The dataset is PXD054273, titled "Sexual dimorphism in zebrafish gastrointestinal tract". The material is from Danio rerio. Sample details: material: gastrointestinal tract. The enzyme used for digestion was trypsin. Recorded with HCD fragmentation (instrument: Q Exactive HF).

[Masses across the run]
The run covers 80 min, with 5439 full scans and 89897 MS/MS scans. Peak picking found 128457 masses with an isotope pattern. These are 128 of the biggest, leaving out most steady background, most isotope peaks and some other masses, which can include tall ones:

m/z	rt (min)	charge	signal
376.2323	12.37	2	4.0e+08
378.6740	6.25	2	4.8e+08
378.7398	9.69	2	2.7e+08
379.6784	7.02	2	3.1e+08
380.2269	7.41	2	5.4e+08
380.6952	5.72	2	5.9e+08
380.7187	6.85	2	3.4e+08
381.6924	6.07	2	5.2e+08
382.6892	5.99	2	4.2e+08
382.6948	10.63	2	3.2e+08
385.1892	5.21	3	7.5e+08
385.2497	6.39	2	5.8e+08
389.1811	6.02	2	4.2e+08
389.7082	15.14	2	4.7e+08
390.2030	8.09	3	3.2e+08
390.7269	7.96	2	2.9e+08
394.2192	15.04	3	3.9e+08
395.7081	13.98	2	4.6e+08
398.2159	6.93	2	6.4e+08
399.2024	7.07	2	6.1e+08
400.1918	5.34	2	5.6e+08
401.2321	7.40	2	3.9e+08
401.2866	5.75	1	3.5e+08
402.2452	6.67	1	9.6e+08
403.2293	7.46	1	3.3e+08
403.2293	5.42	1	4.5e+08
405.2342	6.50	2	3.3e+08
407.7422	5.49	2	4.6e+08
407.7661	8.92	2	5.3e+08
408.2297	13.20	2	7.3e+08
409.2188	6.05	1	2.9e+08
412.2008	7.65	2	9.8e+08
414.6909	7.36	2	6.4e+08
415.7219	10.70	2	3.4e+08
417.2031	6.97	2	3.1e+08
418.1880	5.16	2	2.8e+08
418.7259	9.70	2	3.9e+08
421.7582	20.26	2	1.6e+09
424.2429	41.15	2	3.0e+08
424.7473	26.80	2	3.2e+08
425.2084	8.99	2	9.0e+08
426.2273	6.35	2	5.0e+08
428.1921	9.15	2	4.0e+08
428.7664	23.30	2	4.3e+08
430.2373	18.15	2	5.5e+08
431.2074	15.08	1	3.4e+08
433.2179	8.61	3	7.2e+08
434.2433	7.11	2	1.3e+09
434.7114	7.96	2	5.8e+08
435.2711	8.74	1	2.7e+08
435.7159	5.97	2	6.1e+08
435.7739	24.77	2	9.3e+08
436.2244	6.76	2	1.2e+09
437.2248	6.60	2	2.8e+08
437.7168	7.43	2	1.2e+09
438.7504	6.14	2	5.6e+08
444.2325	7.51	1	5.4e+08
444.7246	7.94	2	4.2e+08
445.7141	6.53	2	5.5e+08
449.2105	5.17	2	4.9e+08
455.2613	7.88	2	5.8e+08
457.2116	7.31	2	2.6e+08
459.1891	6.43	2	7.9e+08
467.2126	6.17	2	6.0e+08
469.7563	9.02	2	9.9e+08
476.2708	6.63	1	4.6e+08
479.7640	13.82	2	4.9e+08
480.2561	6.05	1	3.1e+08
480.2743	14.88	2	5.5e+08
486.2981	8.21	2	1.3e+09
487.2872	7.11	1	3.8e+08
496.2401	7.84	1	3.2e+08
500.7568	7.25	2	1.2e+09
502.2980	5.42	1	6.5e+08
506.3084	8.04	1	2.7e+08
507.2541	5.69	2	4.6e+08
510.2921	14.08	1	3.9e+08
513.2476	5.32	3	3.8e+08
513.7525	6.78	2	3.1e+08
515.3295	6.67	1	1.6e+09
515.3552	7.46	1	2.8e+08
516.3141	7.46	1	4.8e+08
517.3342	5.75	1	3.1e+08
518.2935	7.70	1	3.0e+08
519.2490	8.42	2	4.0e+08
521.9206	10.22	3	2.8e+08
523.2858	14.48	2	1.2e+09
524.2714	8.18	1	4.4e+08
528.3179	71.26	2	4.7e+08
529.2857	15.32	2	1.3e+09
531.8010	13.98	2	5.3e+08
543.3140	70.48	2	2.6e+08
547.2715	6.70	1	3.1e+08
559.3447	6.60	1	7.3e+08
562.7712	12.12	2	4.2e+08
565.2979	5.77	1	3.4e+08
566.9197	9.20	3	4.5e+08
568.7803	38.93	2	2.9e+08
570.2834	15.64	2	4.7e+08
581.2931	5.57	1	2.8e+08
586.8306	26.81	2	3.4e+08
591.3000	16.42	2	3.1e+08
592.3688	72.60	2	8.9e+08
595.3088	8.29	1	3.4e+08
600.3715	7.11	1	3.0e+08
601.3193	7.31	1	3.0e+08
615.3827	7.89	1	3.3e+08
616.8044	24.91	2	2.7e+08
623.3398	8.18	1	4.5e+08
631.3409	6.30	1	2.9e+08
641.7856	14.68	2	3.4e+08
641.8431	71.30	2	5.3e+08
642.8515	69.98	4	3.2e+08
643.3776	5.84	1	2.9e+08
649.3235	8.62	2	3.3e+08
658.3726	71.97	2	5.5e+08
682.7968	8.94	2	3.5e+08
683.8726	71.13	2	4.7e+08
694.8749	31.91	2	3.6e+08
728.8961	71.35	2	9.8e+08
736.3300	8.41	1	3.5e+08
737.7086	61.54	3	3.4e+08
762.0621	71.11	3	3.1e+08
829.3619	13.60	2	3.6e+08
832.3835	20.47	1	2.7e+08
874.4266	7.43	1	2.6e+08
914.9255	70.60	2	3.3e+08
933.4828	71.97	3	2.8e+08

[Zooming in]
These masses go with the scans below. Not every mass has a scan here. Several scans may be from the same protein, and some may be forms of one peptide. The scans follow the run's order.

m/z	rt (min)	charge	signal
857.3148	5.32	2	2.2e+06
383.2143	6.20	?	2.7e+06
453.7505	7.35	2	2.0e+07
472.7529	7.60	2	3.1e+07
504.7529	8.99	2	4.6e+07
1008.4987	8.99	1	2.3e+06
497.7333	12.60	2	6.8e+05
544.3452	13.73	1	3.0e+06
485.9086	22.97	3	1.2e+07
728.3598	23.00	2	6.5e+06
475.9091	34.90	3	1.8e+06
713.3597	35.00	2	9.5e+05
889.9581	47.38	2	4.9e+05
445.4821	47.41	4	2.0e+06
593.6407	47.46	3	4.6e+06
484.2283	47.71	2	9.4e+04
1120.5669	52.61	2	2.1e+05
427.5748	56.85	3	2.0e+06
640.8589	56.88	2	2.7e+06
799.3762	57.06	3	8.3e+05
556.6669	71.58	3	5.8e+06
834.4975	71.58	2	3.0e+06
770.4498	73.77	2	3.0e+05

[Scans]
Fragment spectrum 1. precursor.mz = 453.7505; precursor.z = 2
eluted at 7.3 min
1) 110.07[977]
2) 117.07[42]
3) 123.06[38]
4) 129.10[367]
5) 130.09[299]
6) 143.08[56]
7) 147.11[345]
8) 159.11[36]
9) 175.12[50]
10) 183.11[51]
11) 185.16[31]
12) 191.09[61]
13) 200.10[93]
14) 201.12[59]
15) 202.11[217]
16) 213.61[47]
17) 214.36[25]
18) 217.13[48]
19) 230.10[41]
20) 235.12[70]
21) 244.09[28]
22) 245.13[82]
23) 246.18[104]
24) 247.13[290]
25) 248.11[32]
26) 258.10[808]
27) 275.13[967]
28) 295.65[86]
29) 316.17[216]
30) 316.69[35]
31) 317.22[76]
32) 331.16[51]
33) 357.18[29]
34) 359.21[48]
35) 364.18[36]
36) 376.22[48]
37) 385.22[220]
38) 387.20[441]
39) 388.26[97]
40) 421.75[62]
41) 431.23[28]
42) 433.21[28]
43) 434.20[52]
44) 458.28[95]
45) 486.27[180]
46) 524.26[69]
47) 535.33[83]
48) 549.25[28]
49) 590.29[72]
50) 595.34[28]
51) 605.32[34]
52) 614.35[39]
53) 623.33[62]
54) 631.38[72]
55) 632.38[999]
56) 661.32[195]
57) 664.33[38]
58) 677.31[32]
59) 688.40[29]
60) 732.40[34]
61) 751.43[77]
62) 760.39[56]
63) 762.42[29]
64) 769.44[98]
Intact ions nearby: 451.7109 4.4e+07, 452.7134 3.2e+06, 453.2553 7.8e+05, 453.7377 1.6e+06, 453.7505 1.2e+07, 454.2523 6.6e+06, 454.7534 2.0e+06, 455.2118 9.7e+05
Ranked matches:
1) HHPFAAVK (0.99)
Source protein: Aminoacylase-1 isoform X1 (acy1, A0AC58IDX9)
Ions assigned: 110.07: imm H, 129.10: y1-18, 130.09: y1-17, 143.08: int AA, 147.11: y1, 217.13: int PF-28, 235.12: int HP, 245.13: int PF, 246.18: y2, 247.13: a2, 275.13: b2, 295.65: b5^2, 316.17: int PFA, 316.69: y6^2, 317.22: y3, 331.16: b6^2, 385.22: y7^2, 387.20: int PFAA, 388.26: y4, 486.27: int PFAAV, 535.33: y5, 590.29: b5, 632.38: y6, 661.32: b6, 732.40: a7, 760.39: b7, 769.44: y7

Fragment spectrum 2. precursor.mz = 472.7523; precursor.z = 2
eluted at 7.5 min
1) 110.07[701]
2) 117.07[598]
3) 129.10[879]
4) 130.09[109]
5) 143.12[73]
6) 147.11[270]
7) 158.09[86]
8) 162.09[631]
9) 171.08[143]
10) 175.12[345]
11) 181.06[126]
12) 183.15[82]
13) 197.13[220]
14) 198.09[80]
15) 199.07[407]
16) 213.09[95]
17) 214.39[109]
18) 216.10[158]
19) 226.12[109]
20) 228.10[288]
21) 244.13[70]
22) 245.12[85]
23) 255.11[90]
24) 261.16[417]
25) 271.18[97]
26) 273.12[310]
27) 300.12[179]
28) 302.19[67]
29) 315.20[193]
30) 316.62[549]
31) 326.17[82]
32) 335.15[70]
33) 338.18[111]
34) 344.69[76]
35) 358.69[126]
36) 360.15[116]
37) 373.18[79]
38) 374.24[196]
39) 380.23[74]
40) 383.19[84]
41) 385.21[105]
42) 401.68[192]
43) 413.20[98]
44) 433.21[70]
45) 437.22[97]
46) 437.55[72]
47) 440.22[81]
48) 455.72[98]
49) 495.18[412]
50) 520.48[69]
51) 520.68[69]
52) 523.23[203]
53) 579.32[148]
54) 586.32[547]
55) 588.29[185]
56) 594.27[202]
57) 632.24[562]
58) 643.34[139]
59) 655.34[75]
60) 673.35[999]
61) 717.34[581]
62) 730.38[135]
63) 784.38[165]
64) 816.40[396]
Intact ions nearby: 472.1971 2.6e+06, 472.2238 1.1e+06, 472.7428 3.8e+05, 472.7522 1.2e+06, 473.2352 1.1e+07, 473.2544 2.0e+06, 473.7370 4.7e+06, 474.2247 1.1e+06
Ranked matches:
1) KVEVC(cam)PGR (0.90)
Source protein: Aminoacylase-1 isoform X1 (acy1, A0AC58IDX9)
Ions assigned: 158.09: y1-17, 175.12: y1, 588.29: y5, 717.34: y6, 816.40: y7

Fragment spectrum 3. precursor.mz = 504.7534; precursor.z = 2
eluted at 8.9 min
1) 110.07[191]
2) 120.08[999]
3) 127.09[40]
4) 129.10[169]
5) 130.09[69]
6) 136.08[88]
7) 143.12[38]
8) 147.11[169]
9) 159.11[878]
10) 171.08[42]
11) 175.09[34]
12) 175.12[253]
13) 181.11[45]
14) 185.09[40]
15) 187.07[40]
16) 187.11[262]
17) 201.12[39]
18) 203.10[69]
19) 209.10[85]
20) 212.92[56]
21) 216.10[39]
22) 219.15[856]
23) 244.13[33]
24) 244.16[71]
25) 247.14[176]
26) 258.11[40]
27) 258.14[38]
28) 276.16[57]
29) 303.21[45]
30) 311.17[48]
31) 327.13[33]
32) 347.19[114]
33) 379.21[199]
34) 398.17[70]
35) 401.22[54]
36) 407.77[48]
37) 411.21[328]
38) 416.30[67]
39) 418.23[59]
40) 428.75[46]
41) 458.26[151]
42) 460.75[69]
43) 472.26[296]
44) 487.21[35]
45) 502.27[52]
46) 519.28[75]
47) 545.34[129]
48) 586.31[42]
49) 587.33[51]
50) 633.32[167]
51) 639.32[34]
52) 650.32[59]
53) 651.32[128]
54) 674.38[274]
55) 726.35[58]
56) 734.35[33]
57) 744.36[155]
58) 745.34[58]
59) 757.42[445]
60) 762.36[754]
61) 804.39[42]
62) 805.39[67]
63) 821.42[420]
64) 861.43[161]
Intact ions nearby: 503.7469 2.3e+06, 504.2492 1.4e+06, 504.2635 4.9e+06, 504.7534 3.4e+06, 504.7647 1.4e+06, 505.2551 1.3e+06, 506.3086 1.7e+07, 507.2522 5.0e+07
Ranked matches:
1) FVENTAAEK (0.99)
Source protein: Aminoacylase-1 isoform X1 (acy1, A0AC58IDX9)
Ions assigned: 120.08: imm F, 129.10: y1-18, 130.09: y1-17, 147.11: y1, 219.15: a2, 244.13: int TAA, 247.14: b2, 258.14: y2-18, 276.16: y2, 347.19: y3, 418.23: y4, 519.28: y5, 633.32: y6, 744.36: y7-18, 745.34: y7-17, 762.36: y7, 861.43: y8
Probable second peptide in the scan: SVM(ox)EELKR [z=2] - 175.12: y1, 187.11: b2, 303.21: y2, 416.30: y3, 545.34: y4, 674.38: y5, 821.42: y6

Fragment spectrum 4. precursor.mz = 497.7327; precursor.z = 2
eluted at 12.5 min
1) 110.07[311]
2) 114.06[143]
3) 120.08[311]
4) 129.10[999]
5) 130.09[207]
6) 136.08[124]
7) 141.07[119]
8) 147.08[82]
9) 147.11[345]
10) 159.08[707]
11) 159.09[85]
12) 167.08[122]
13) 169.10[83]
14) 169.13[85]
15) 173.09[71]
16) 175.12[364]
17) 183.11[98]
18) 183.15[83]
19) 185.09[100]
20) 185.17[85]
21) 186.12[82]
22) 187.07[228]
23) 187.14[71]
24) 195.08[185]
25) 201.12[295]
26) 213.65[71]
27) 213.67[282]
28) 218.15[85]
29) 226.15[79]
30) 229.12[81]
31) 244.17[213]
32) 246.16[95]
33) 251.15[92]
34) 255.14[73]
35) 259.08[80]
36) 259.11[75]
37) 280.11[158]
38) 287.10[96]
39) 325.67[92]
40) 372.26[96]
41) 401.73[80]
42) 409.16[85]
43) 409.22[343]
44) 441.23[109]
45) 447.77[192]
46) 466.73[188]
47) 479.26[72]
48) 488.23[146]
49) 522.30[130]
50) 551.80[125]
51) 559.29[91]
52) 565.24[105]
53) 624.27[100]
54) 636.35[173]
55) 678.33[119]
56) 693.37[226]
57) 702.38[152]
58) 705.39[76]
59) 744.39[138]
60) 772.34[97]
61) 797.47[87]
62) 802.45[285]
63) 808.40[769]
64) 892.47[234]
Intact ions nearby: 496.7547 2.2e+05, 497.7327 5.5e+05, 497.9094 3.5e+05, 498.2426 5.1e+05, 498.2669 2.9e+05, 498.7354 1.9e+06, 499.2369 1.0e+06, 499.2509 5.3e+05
Ranked matches:
1) DADGNIYAR (0.99)
Source protein: Aminoacylase-1 isoform X1 (acy1, A0AC58IDX9)
Ions assigned: 136.08: imm Y, 159.08: a2, 175.12: y1, 187.07: b2, 246.16: y2, 287.10: int DGN, 409.22: y3, 522.30: y4, 636.35: y5, 693.37: y6, 808.40: y7

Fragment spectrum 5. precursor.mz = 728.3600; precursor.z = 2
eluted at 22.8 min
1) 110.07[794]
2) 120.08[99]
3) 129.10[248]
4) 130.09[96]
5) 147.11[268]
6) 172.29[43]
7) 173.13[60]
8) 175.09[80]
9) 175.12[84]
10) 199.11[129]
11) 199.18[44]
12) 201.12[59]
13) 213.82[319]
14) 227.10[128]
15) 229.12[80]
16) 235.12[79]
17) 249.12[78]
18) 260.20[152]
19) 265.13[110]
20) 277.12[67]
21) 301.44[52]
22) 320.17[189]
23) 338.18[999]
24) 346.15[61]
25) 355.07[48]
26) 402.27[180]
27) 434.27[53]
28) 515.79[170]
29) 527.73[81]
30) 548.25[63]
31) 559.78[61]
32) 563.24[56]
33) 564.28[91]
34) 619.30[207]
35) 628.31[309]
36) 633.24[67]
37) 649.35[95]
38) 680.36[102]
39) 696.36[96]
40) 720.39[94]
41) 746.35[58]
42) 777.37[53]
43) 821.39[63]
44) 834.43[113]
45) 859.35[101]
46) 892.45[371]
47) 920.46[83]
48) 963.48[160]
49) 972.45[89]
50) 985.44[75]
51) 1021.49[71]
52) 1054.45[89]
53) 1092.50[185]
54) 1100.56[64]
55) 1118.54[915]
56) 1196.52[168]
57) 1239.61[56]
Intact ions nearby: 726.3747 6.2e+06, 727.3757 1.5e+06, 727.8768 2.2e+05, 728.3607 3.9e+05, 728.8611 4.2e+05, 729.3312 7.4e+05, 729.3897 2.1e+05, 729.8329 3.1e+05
Ranked matches:
1) TVHPEPDYDAALK (0.99)
Source protein: Aminoacylase-1 isoform X1 (acy1, A0AC58IDX9)
Ions assigned: 110.07: imm H, 129.10: y1-18, 130.09: y1-17, 147.11: y1, 173.13: a2, 199.11: int PE-28, 201.12: b2, 227.10: int PE, 235.12: int HP, 260.20: y2, 320.17: b3-18, 338.18: b3, 402.27: y4, 527.73: b9^2, 559.78: y10^2, 563.24: b10^2, 564.28: b5, 619.30: y11-18^2, 628.31: y11^2, 680.36: y6, 777.37: y7-18, 892.45: y8, 1021.49: y9, 1054.45: b9, 1118.54: y10, 1196.52: b11

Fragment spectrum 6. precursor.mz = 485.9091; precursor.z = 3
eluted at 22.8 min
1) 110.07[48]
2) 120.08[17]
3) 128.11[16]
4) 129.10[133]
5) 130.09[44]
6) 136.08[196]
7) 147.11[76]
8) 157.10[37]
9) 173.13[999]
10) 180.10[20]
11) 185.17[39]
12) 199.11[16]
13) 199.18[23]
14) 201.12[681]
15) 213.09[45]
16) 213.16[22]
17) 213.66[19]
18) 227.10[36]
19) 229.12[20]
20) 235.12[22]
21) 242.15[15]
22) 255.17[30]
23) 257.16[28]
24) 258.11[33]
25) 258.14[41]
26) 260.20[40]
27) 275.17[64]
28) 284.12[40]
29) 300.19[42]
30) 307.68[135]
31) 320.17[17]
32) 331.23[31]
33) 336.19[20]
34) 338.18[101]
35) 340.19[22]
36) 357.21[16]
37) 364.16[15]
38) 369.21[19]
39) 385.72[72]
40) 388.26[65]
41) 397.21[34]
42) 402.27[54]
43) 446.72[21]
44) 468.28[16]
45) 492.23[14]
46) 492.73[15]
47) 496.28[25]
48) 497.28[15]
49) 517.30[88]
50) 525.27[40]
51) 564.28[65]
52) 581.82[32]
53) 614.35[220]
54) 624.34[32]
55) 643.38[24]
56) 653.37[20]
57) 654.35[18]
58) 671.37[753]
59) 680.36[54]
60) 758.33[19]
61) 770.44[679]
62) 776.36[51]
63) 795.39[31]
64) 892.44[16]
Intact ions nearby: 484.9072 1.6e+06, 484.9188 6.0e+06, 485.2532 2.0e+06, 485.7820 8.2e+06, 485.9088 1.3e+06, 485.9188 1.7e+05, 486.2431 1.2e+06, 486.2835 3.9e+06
The same neutral mass as scan 5, at another charge and at about the same time. Recurring here: scan 5's b2, b3, b5, y1, y2, y4, y6 and y8.
Ranked matches:
1) TVHPEPDYDAALK (0.99)
Source protein: Aminoacylase-1 isoform X1 (acy1, A0AC58IDX9)
Ions assigned: 110.07: imm H, 129.10: y1-18, 130.09: y1-17, 136.08: imm Y, 147.11: y1, 173.13: a2, 199.11: int PE-28, 201.12: b2, 213.09: int PD, 227.10: int PE, 235.12: int HP, 258.11: int DAA, 260.20: y2, 320.17: b3-18, 331.23: y3, 338.18: b3, 364.16: int HPE, 402.27: y4, 446.72: y8^2, 517.30: y5, 564.28: b5, 680.36: y6, 776.36: b7, 795.39: y7, 892.44: y8

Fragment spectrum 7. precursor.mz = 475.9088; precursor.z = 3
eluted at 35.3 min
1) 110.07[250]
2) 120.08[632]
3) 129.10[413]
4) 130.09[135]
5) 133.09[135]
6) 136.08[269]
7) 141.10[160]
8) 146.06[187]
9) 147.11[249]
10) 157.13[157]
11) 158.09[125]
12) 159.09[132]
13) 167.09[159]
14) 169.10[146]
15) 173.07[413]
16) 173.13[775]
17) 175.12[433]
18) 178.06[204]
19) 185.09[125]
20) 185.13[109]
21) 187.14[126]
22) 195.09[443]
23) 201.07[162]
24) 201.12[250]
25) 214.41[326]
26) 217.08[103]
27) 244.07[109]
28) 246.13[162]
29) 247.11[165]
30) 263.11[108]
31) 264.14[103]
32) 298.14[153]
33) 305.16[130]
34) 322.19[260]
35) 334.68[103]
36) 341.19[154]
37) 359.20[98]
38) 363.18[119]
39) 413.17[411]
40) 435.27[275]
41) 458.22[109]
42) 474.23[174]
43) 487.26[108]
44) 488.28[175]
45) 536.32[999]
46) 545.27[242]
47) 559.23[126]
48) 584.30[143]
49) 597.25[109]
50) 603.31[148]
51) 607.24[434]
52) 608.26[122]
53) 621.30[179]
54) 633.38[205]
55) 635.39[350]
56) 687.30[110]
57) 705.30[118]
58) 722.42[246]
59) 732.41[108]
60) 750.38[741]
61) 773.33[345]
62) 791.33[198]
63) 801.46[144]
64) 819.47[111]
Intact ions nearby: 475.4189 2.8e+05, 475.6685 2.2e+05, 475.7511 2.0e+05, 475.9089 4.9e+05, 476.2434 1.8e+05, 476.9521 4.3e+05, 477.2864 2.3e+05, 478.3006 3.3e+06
Ranked matches:
1) GHPAEDPSVTLFR (0.99)
Source protein: Aminoacylase-1 isoform X1 (acy1, A0AC58IDX9)
Ions assigned: 110.07: imm H, 120.08: imm F, 158.09: y1-17, 167.09: a2, 175.12: y1, 195.09: b2, 298.14: int PAE, 305.16: y2-17, 322.19: y2, 363.18: b4, 413.17: int PAED, 435.27: y3, 536.32: y4, 607.24: b6, 635.39: y5, 722.42: y6, 773.33: b8-18, 791.33: b8, 801.46: y7-18, 819.47: y7

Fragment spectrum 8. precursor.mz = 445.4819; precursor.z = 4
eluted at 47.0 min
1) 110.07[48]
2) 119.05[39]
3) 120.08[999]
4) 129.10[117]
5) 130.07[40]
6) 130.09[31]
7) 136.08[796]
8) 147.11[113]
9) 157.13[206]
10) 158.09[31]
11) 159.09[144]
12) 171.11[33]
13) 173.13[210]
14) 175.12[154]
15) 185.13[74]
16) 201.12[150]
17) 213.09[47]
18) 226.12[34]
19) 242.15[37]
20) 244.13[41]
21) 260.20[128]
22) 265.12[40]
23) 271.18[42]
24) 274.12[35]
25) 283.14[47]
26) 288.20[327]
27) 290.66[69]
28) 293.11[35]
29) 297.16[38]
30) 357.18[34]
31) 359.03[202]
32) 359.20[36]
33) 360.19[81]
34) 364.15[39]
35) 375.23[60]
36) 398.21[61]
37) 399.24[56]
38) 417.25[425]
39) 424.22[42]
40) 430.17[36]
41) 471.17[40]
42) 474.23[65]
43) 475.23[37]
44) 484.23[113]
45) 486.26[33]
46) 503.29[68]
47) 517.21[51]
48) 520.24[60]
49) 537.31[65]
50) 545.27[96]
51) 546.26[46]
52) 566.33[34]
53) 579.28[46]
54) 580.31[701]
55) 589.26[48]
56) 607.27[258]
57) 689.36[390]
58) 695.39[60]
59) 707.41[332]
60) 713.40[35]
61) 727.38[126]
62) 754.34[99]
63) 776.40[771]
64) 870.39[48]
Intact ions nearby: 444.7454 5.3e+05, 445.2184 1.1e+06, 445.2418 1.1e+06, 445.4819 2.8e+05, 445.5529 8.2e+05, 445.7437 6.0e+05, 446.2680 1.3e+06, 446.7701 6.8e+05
Ranked matches:
1) TIHLTFVPDEEVGGHK (0.90)
Source protein: Aminoacylase-1 isoform X1 (acy1, A0AC58IDX9)
Ions assigned: 110.07: imm H, 120.08: imm F, 129.10: y1-18, 130.09: y1-17, 147.11: y1, 398.21: y4, 475.23: y9-18^2, 484.23: y9^2, 566.33: b5, 695.39: b6-18, 713.40: b6, 870.39: y8
Probable second peptide in the scan: ALGLLGYGK [z=2] - 185.13: b2, 242.15: b3, 424.22: y4, 537.31: y5, 707.41: y7

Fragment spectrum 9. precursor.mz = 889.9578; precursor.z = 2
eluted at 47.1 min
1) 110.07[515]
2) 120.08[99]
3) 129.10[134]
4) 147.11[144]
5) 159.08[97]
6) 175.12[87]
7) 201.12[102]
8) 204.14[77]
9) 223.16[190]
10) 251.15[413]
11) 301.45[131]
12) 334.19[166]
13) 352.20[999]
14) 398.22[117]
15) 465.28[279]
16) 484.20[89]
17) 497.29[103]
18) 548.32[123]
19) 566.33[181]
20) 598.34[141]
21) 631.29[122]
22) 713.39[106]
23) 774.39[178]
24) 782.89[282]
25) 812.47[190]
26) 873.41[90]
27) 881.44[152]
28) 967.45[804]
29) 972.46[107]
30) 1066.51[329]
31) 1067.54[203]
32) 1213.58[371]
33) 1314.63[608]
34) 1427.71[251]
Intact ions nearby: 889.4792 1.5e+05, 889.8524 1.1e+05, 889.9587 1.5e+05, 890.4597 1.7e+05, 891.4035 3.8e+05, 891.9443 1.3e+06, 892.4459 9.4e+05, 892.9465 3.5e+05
Same neutral mass as scan 8, in a different charge state and at about the same time. Shared peaks include scan 8's b5, b6, y1 and y4.
Ranked matches:
1) TIHLTFVPDEEVGGHK (0.99)
Source protein: Aminoacylase-1 isoform X1 (acy1, A0AC58IDX9)
Ions assigned: 110.07: imm H, 120.08: imm F, 129.10: y1-18, 147.11: y1, 223.16: int IH-28, 251.15: int IH, 334.19: b3-18, 352.20: b3, 398.22: y4, 465.28: b4, 497.29: y5, 548.32: b5-18, 566.33: b5, 713.39: b6, 774.39: y14-17^2, 782.89: y14^2, 812.47: b7, 881.44: p-17^2, 967.45: y9, 1066.51: y10, 1213.58: y11, 1314.63: y12, 1427.71: y13

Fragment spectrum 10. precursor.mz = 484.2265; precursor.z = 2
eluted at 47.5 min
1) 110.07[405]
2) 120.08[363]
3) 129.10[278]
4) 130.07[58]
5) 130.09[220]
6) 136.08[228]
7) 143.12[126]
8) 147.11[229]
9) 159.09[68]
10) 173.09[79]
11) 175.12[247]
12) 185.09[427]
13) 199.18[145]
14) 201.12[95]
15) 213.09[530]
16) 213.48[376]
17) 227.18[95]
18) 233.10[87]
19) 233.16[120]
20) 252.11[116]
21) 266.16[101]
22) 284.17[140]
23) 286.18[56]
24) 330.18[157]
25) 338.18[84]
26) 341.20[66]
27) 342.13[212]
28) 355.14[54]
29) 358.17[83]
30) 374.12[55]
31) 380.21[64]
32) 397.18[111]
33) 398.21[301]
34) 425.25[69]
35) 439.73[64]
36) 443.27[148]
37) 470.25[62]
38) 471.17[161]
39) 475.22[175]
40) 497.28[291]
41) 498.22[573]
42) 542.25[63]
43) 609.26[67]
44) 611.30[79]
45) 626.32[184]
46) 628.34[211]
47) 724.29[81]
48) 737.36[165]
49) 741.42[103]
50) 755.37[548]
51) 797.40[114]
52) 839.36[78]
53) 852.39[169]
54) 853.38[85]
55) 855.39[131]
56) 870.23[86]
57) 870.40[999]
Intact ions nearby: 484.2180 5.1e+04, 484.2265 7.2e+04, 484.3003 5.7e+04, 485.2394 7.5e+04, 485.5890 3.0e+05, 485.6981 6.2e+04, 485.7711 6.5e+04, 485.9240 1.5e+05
Against scan 8, the neutral mass is about 811.46 Da lighter. Recurring here: scan 8's y1, y4 and y8.
Ranked matches:
1) PDEEVGGHK (0.99)
Source protein: Aminoacylase-1 isoform X1 (acy1, A0AC58IDX9)
Ions assigned: 110.07: imm H, 129.10: y1-18, 130.09: y1-17, 147.11: y1, 185.09: a2, 213.09: b2, 252.11: int GGH, 266.16: y2-18, 284.17: y2, 341.20: y3, 342.13: b3, 374.12: int DEE, 380.21: y4-18, 398.21: y4, 471.17: b4, 475.22: p-18^2, 497.28: y5, 626.32: y6, 737.36: y7-18, 755.37: y7, 852.39: y8-18, 870.40: y8

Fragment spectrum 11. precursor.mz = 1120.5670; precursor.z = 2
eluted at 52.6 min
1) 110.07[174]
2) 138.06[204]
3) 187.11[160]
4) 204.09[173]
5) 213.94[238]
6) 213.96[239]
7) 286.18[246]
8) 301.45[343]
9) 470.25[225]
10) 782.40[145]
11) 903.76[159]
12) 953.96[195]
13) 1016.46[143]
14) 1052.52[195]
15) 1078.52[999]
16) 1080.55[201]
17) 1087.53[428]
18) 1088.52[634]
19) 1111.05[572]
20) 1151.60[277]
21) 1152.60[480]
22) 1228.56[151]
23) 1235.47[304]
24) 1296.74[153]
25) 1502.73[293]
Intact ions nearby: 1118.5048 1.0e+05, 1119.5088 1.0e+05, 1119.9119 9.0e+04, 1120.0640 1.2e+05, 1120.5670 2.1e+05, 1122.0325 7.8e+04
Ranked matches:
1) SVVLNSHTDVVPVYEEHWK selected as M+2 (0.90)
Source protein: Aminoacylase-1 isoform X1 (acy1, A0AC58IDX9)
Ions assigned: 110.07: imm H, 187.11: b2, 286.18: b3, 470.25: y3, 1052.52: b10, 1087.53: y8, 1111.05: p-17^2, 1151.60: b11, 1152.60: b11 isotope

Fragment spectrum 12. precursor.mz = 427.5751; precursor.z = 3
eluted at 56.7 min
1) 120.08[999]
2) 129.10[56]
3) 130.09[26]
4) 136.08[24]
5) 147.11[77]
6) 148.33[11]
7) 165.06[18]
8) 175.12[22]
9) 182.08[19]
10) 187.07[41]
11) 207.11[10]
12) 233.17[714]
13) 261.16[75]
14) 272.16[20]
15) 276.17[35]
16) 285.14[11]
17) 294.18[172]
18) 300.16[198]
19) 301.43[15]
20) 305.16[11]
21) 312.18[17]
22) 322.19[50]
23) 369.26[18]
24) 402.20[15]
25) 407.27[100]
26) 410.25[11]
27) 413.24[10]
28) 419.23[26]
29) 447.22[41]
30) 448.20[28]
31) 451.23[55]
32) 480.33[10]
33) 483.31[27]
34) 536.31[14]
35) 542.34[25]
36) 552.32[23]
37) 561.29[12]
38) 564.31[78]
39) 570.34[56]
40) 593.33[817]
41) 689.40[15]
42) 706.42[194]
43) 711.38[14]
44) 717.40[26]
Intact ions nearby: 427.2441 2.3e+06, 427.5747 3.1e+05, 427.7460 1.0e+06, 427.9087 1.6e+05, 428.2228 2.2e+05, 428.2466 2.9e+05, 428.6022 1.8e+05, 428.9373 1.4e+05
Ranked matches:
1) RVINSFLEFR (0.99)
Source protein: Aminoacylase-1 isoform X1 (acy1, A0AC58IDX9)
Ions assigned: 120.08: imm F, 175.12: y1, 305.16: y2-17, 322.19: y2, 369.26: b3, 451.23: y3, 483.31: b4, 542.34: a5, 552.32: b5-18, 564.31: y4, 570.34: b5, 711.38: y5, 717.40: b6

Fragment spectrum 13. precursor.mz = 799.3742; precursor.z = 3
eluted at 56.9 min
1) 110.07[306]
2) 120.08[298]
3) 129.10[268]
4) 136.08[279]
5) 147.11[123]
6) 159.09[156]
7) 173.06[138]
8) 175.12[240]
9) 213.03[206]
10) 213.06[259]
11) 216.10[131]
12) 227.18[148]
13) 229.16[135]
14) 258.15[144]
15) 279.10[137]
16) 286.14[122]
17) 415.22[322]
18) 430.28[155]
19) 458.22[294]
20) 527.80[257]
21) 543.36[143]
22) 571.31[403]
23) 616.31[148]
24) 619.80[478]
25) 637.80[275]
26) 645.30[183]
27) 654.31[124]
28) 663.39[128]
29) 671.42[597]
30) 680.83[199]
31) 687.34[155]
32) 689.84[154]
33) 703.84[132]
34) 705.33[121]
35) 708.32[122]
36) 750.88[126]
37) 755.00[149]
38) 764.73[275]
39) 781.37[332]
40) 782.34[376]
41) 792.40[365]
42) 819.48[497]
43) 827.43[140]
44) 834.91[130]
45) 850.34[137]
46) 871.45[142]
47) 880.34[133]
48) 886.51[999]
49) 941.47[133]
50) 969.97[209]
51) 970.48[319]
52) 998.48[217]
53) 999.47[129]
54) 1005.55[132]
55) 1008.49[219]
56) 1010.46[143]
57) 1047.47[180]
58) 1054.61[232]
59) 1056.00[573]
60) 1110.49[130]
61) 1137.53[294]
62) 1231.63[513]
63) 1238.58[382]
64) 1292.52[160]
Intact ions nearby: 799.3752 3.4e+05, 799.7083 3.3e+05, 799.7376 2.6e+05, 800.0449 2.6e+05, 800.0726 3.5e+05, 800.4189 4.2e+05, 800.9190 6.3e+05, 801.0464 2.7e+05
Ranked matches:
1) DGLN(deam)GGGGVQDGHPAEDPSVTLFR (0.90)
Source protein: Aminoacylase-1 isoform X1 (acy1, A0AC58IDX9)
Ions assigned: 110.07: imm H, 120.08: imm F, 173.06: b2, 175.12: y1, 258.15: a3, 286.14: b3, 616.31: y11^2, 819.48: y7, 834.91: y15^2, 941.47: y18^2, 969.97: y19^2, 970.48: y19^2 isotope, 998.48: y20^2, 1047.47: y21-17^2, 1056.00: y21^2, 1231.63: y11

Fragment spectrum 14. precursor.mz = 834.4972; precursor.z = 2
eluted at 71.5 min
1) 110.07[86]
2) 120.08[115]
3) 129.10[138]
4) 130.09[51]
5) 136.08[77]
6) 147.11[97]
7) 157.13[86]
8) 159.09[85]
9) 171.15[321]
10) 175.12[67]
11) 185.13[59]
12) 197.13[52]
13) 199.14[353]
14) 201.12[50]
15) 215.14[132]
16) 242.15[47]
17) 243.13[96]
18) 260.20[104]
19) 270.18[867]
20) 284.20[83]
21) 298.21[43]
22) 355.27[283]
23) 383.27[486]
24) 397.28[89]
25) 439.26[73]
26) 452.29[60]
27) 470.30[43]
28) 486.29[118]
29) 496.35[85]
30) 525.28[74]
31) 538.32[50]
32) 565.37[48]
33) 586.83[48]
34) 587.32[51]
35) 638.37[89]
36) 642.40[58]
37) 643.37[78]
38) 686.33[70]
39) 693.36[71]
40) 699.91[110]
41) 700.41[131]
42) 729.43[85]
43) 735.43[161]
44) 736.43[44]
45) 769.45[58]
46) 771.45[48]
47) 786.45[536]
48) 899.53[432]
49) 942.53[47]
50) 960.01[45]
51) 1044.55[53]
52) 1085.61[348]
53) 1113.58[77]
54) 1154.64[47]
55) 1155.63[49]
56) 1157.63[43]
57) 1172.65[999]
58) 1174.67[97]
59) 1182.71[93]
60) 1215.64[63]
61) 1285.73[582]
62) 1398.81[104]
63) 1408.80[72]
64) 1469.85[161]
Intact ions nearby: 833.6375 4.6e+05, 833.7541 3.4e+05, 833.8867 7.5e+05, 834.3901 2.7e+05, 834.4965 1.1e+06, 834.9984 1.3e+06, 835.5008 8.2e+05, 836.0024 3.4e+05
Ranked matches:
1) VVAIISWIGSRPELK (0.99)
Source protein: Aminoacylase-1 isoform X1 (acy1, A0AC58IDX9)
Ions assigned: 129.10: y1-18, 130.09: y1-17, 147.11: y1, 157.13: int AI-28, 159.09: imm W, 171.15: a2, 185.13: int AI, 199.14: b2, 201.12: int IS, 215.14: int EL-28, 243.13: int EL, 260.20: y2, 270.18: b3, 284.20: int VAI, 298.21: int AII, 355.27: a4, 383.27: b4, 397.28: int VAII, 486.29: y4, 496.35: b5, 565.37: b6-18, 586.83: y10^2, 642.40: y5, 643.37: y11^2, 699.91: y12^2, 729.43: y6, 735.43: y13^2, 786.45: y7, 899.53: y8, 1085.61: y9, 1154.64: y10-18, 1155.63: y10-17, 1172.65: y10, 1182.71: b11, 1285.73: y11, 1398.81: y12, 1408.80: b13, 1469.85: y13

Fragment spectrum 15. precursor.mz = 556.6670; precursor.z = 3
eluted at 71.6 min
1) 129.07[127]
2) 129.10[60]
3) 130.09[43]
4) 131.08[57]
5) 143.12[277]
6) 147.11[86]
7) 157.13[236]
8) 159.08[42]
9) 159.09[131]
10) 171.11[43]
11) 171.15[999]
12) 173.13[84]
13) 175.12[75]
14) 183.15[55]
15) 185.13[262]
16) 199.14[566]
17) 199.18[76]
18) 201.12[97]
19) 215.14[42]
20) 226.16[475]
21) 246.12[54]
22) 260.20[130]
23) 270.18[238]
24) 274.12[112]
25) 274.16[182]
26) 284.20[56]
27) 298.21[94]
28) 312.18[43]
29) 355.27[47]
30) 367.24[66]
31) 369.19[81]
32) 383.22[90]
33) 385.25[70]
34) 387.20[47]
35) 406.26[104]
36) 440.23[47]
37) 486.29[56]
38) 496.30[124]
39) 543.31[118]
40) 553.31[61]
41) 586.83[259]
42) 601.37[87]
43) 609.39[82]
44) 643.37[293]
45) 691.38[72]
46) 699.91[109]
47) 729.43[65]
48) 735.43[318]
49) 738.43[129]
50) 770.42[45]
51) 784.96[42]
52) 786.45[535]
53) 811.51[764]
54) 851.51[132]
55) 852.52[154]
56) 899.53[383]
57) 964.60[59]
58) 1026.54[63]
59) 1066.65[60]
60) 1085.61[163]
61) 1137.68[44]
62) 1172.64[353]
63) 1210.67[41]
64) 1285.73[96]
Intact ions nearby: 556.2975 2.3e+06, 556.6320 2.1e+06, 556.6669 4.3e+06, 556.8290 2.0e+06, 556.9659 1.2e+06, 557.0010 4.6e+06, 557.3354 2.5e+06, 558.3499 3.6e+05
The same neutral mass as scan 14, at another charge and at about the same time. The peaks in common include scan 14's y8, y9, y10, y10^2, y11, y11^2, y12^2 and y13^2.
Ranked matches:
1) VVAIISWIGSRPELK (0.99)
Source protein: Aminoacylase-1 isoform X1 (acy1, A0AC58IDX9)
Ions assigned: 129.10: y1-18, 130.09: y1-17, 143.12: int VA-28, 147.11: y1, 157.13: int AI-28, 159.09: imm W, 171.11: int VA, 171.15: a2, 173.13: int IS-28, 185.13: int AI, 199.14: b2, 201.12: int IS, 246.12: int SW-28, 260.20: y2, 270.18: b3, 274.12: int SW, 284.20: int VAI, 298.21: int AII, 369.19: int ISW-18, 385.25: int AIIS, 387.20: int ISW, 486.29: y4, 543.31: y9^2, 586.83: y10^2, 643.37: y11^2, 699.91: y12^2, 729.43: y6, 735.43: y13^2, 784.96: y14^2, 786.45: y7, 899.53: y8, 1085.61: y9, 1172.64: y10, 1285.73: y11
Probable second peptide in the scan: GAGTNEATIIEILAHR [z=3] - 129.07: b2, 175.12: y1, 312.18: y2, 383.22: y3, 496.30: y4, 609.39: y5, 738.43: y6, 851.51: y7, 964.60: y8

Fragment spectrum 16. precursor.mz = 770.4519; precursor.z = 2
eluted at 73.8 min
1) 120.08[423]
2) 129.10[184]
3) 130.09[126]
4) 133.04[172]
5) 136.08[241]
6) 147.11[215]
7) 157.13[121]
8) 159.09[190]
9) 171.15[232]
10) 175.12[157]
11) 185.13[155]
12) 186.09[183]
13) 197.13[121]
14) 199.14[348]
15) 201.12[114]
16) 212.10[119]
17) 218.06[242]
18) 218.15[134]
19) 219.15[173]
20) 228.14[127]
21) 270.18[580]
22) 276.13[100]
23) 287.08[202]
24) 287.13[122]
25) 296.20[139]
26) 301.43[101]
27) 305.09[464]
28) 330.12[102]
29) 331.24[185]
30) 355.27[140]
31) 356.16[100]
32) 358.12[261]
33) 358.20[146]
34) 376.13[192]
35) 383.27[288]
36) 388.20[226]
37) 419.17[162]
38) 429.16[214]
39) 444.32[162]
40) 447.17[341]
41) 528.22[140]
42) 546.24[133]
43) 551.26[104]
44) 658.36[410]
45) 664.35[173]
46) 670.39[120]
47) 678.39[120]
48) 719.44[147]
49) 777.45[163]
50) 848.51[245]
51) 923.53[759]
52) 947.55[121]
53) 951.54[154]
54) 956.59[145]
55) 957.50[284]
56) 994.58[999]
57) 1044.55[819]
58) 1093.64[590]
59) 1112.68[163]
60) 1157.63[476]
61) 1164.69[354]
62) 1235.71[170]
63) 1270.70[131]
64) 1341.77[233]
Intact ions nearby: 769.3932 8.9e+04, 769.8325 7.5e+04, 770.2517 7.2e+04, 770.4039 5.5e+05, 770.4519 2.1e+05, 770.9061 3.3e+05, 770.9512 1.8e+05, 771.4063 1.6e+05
Against scan 15, the neutral mass is about 128.09 Da lighter. The peaks in common include scan 15's b2 and b3. Shifted by that mass: scan 15's y4 to 358.20 (y3 here), y7 to 658.36 (y6 here), y10 to 1044.55 (y9 here), y11 to 1157.63 (y10 here).
Ranked matches:
1) VVAIISWIGSRPEL (0.99)
Source protein: Aminoacylase-1 isoform X1 (acy1, A0AC58IDX9)
Ions assigned: 159.09: imm W, 171.15: a2, 199.14: b2, 270.18: b3, 358.20: y3, 383.27: b4, 658.36: y6, 1044.55: y9, 1157.63: y10, 1164.69: b11-18

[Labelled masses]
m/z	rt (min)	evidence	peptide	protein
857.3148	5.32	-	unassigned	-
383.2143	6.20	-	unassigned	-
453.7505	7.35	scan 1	HHPFAAVK	acy1
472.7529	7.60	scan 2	KVEVC(cam)PGR	acy1
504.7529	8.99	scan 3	FVENTAAEK	acy1
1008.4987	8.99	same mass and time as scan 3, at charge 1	FVENTAAEK	acy1
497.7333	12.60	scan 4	DADGNIYAR	acy1
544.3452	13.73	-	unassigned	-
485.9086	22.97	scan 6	TVHPEPDYDAALK	acy1
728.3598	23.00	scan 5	TVHPEPDYDAALK	acy1
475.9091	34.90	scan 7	GHPAEDPSVTLFR	acy1
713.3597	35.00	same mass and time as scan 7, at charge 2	GHPAEDPSVTLFR	acy1
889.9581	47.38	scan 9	TIHLTFVPDEEVGGHK	acy1
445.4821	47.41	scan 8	TIHLTFVPDEEVGGHK	acy1
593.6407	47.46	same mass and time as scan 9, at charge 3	TIHLTFVPDEEVGGHK	acy1
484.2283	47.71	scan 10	PDEEVGGHK	acy1
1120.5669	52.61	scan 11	SVVLNSHTDVVPVYEEHWK selected as M+2	acy1
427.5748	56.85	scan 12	RVINSFLEFR	acy1
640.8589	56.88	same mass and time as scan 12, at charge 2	RVINSFLEFR	acy1
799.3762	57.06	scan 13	DGLN(deam)GGGGVQDGHPAEDPSVTLFR	acy1
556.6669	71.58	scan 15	VVAIISWIGSRPELK	acy1
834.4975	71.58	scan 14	VVAIISWIGSRPELK	acy1
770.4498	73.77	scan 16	VVAIISWIGSRPEL	acy1

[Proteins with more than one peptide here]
- Scans 1, 2, 3, 4, 5, 6, 7, 8, 9, 10, 11, 12, 13, 14, 15 and 16: 13 peptides of Aminoacylase-1 isoform X1 (acy1, A0AC58IDX9). These scans cover residues 13-36, 43-55, 70-128, 157-172, 229-237 and 240-249 of its 427 residues.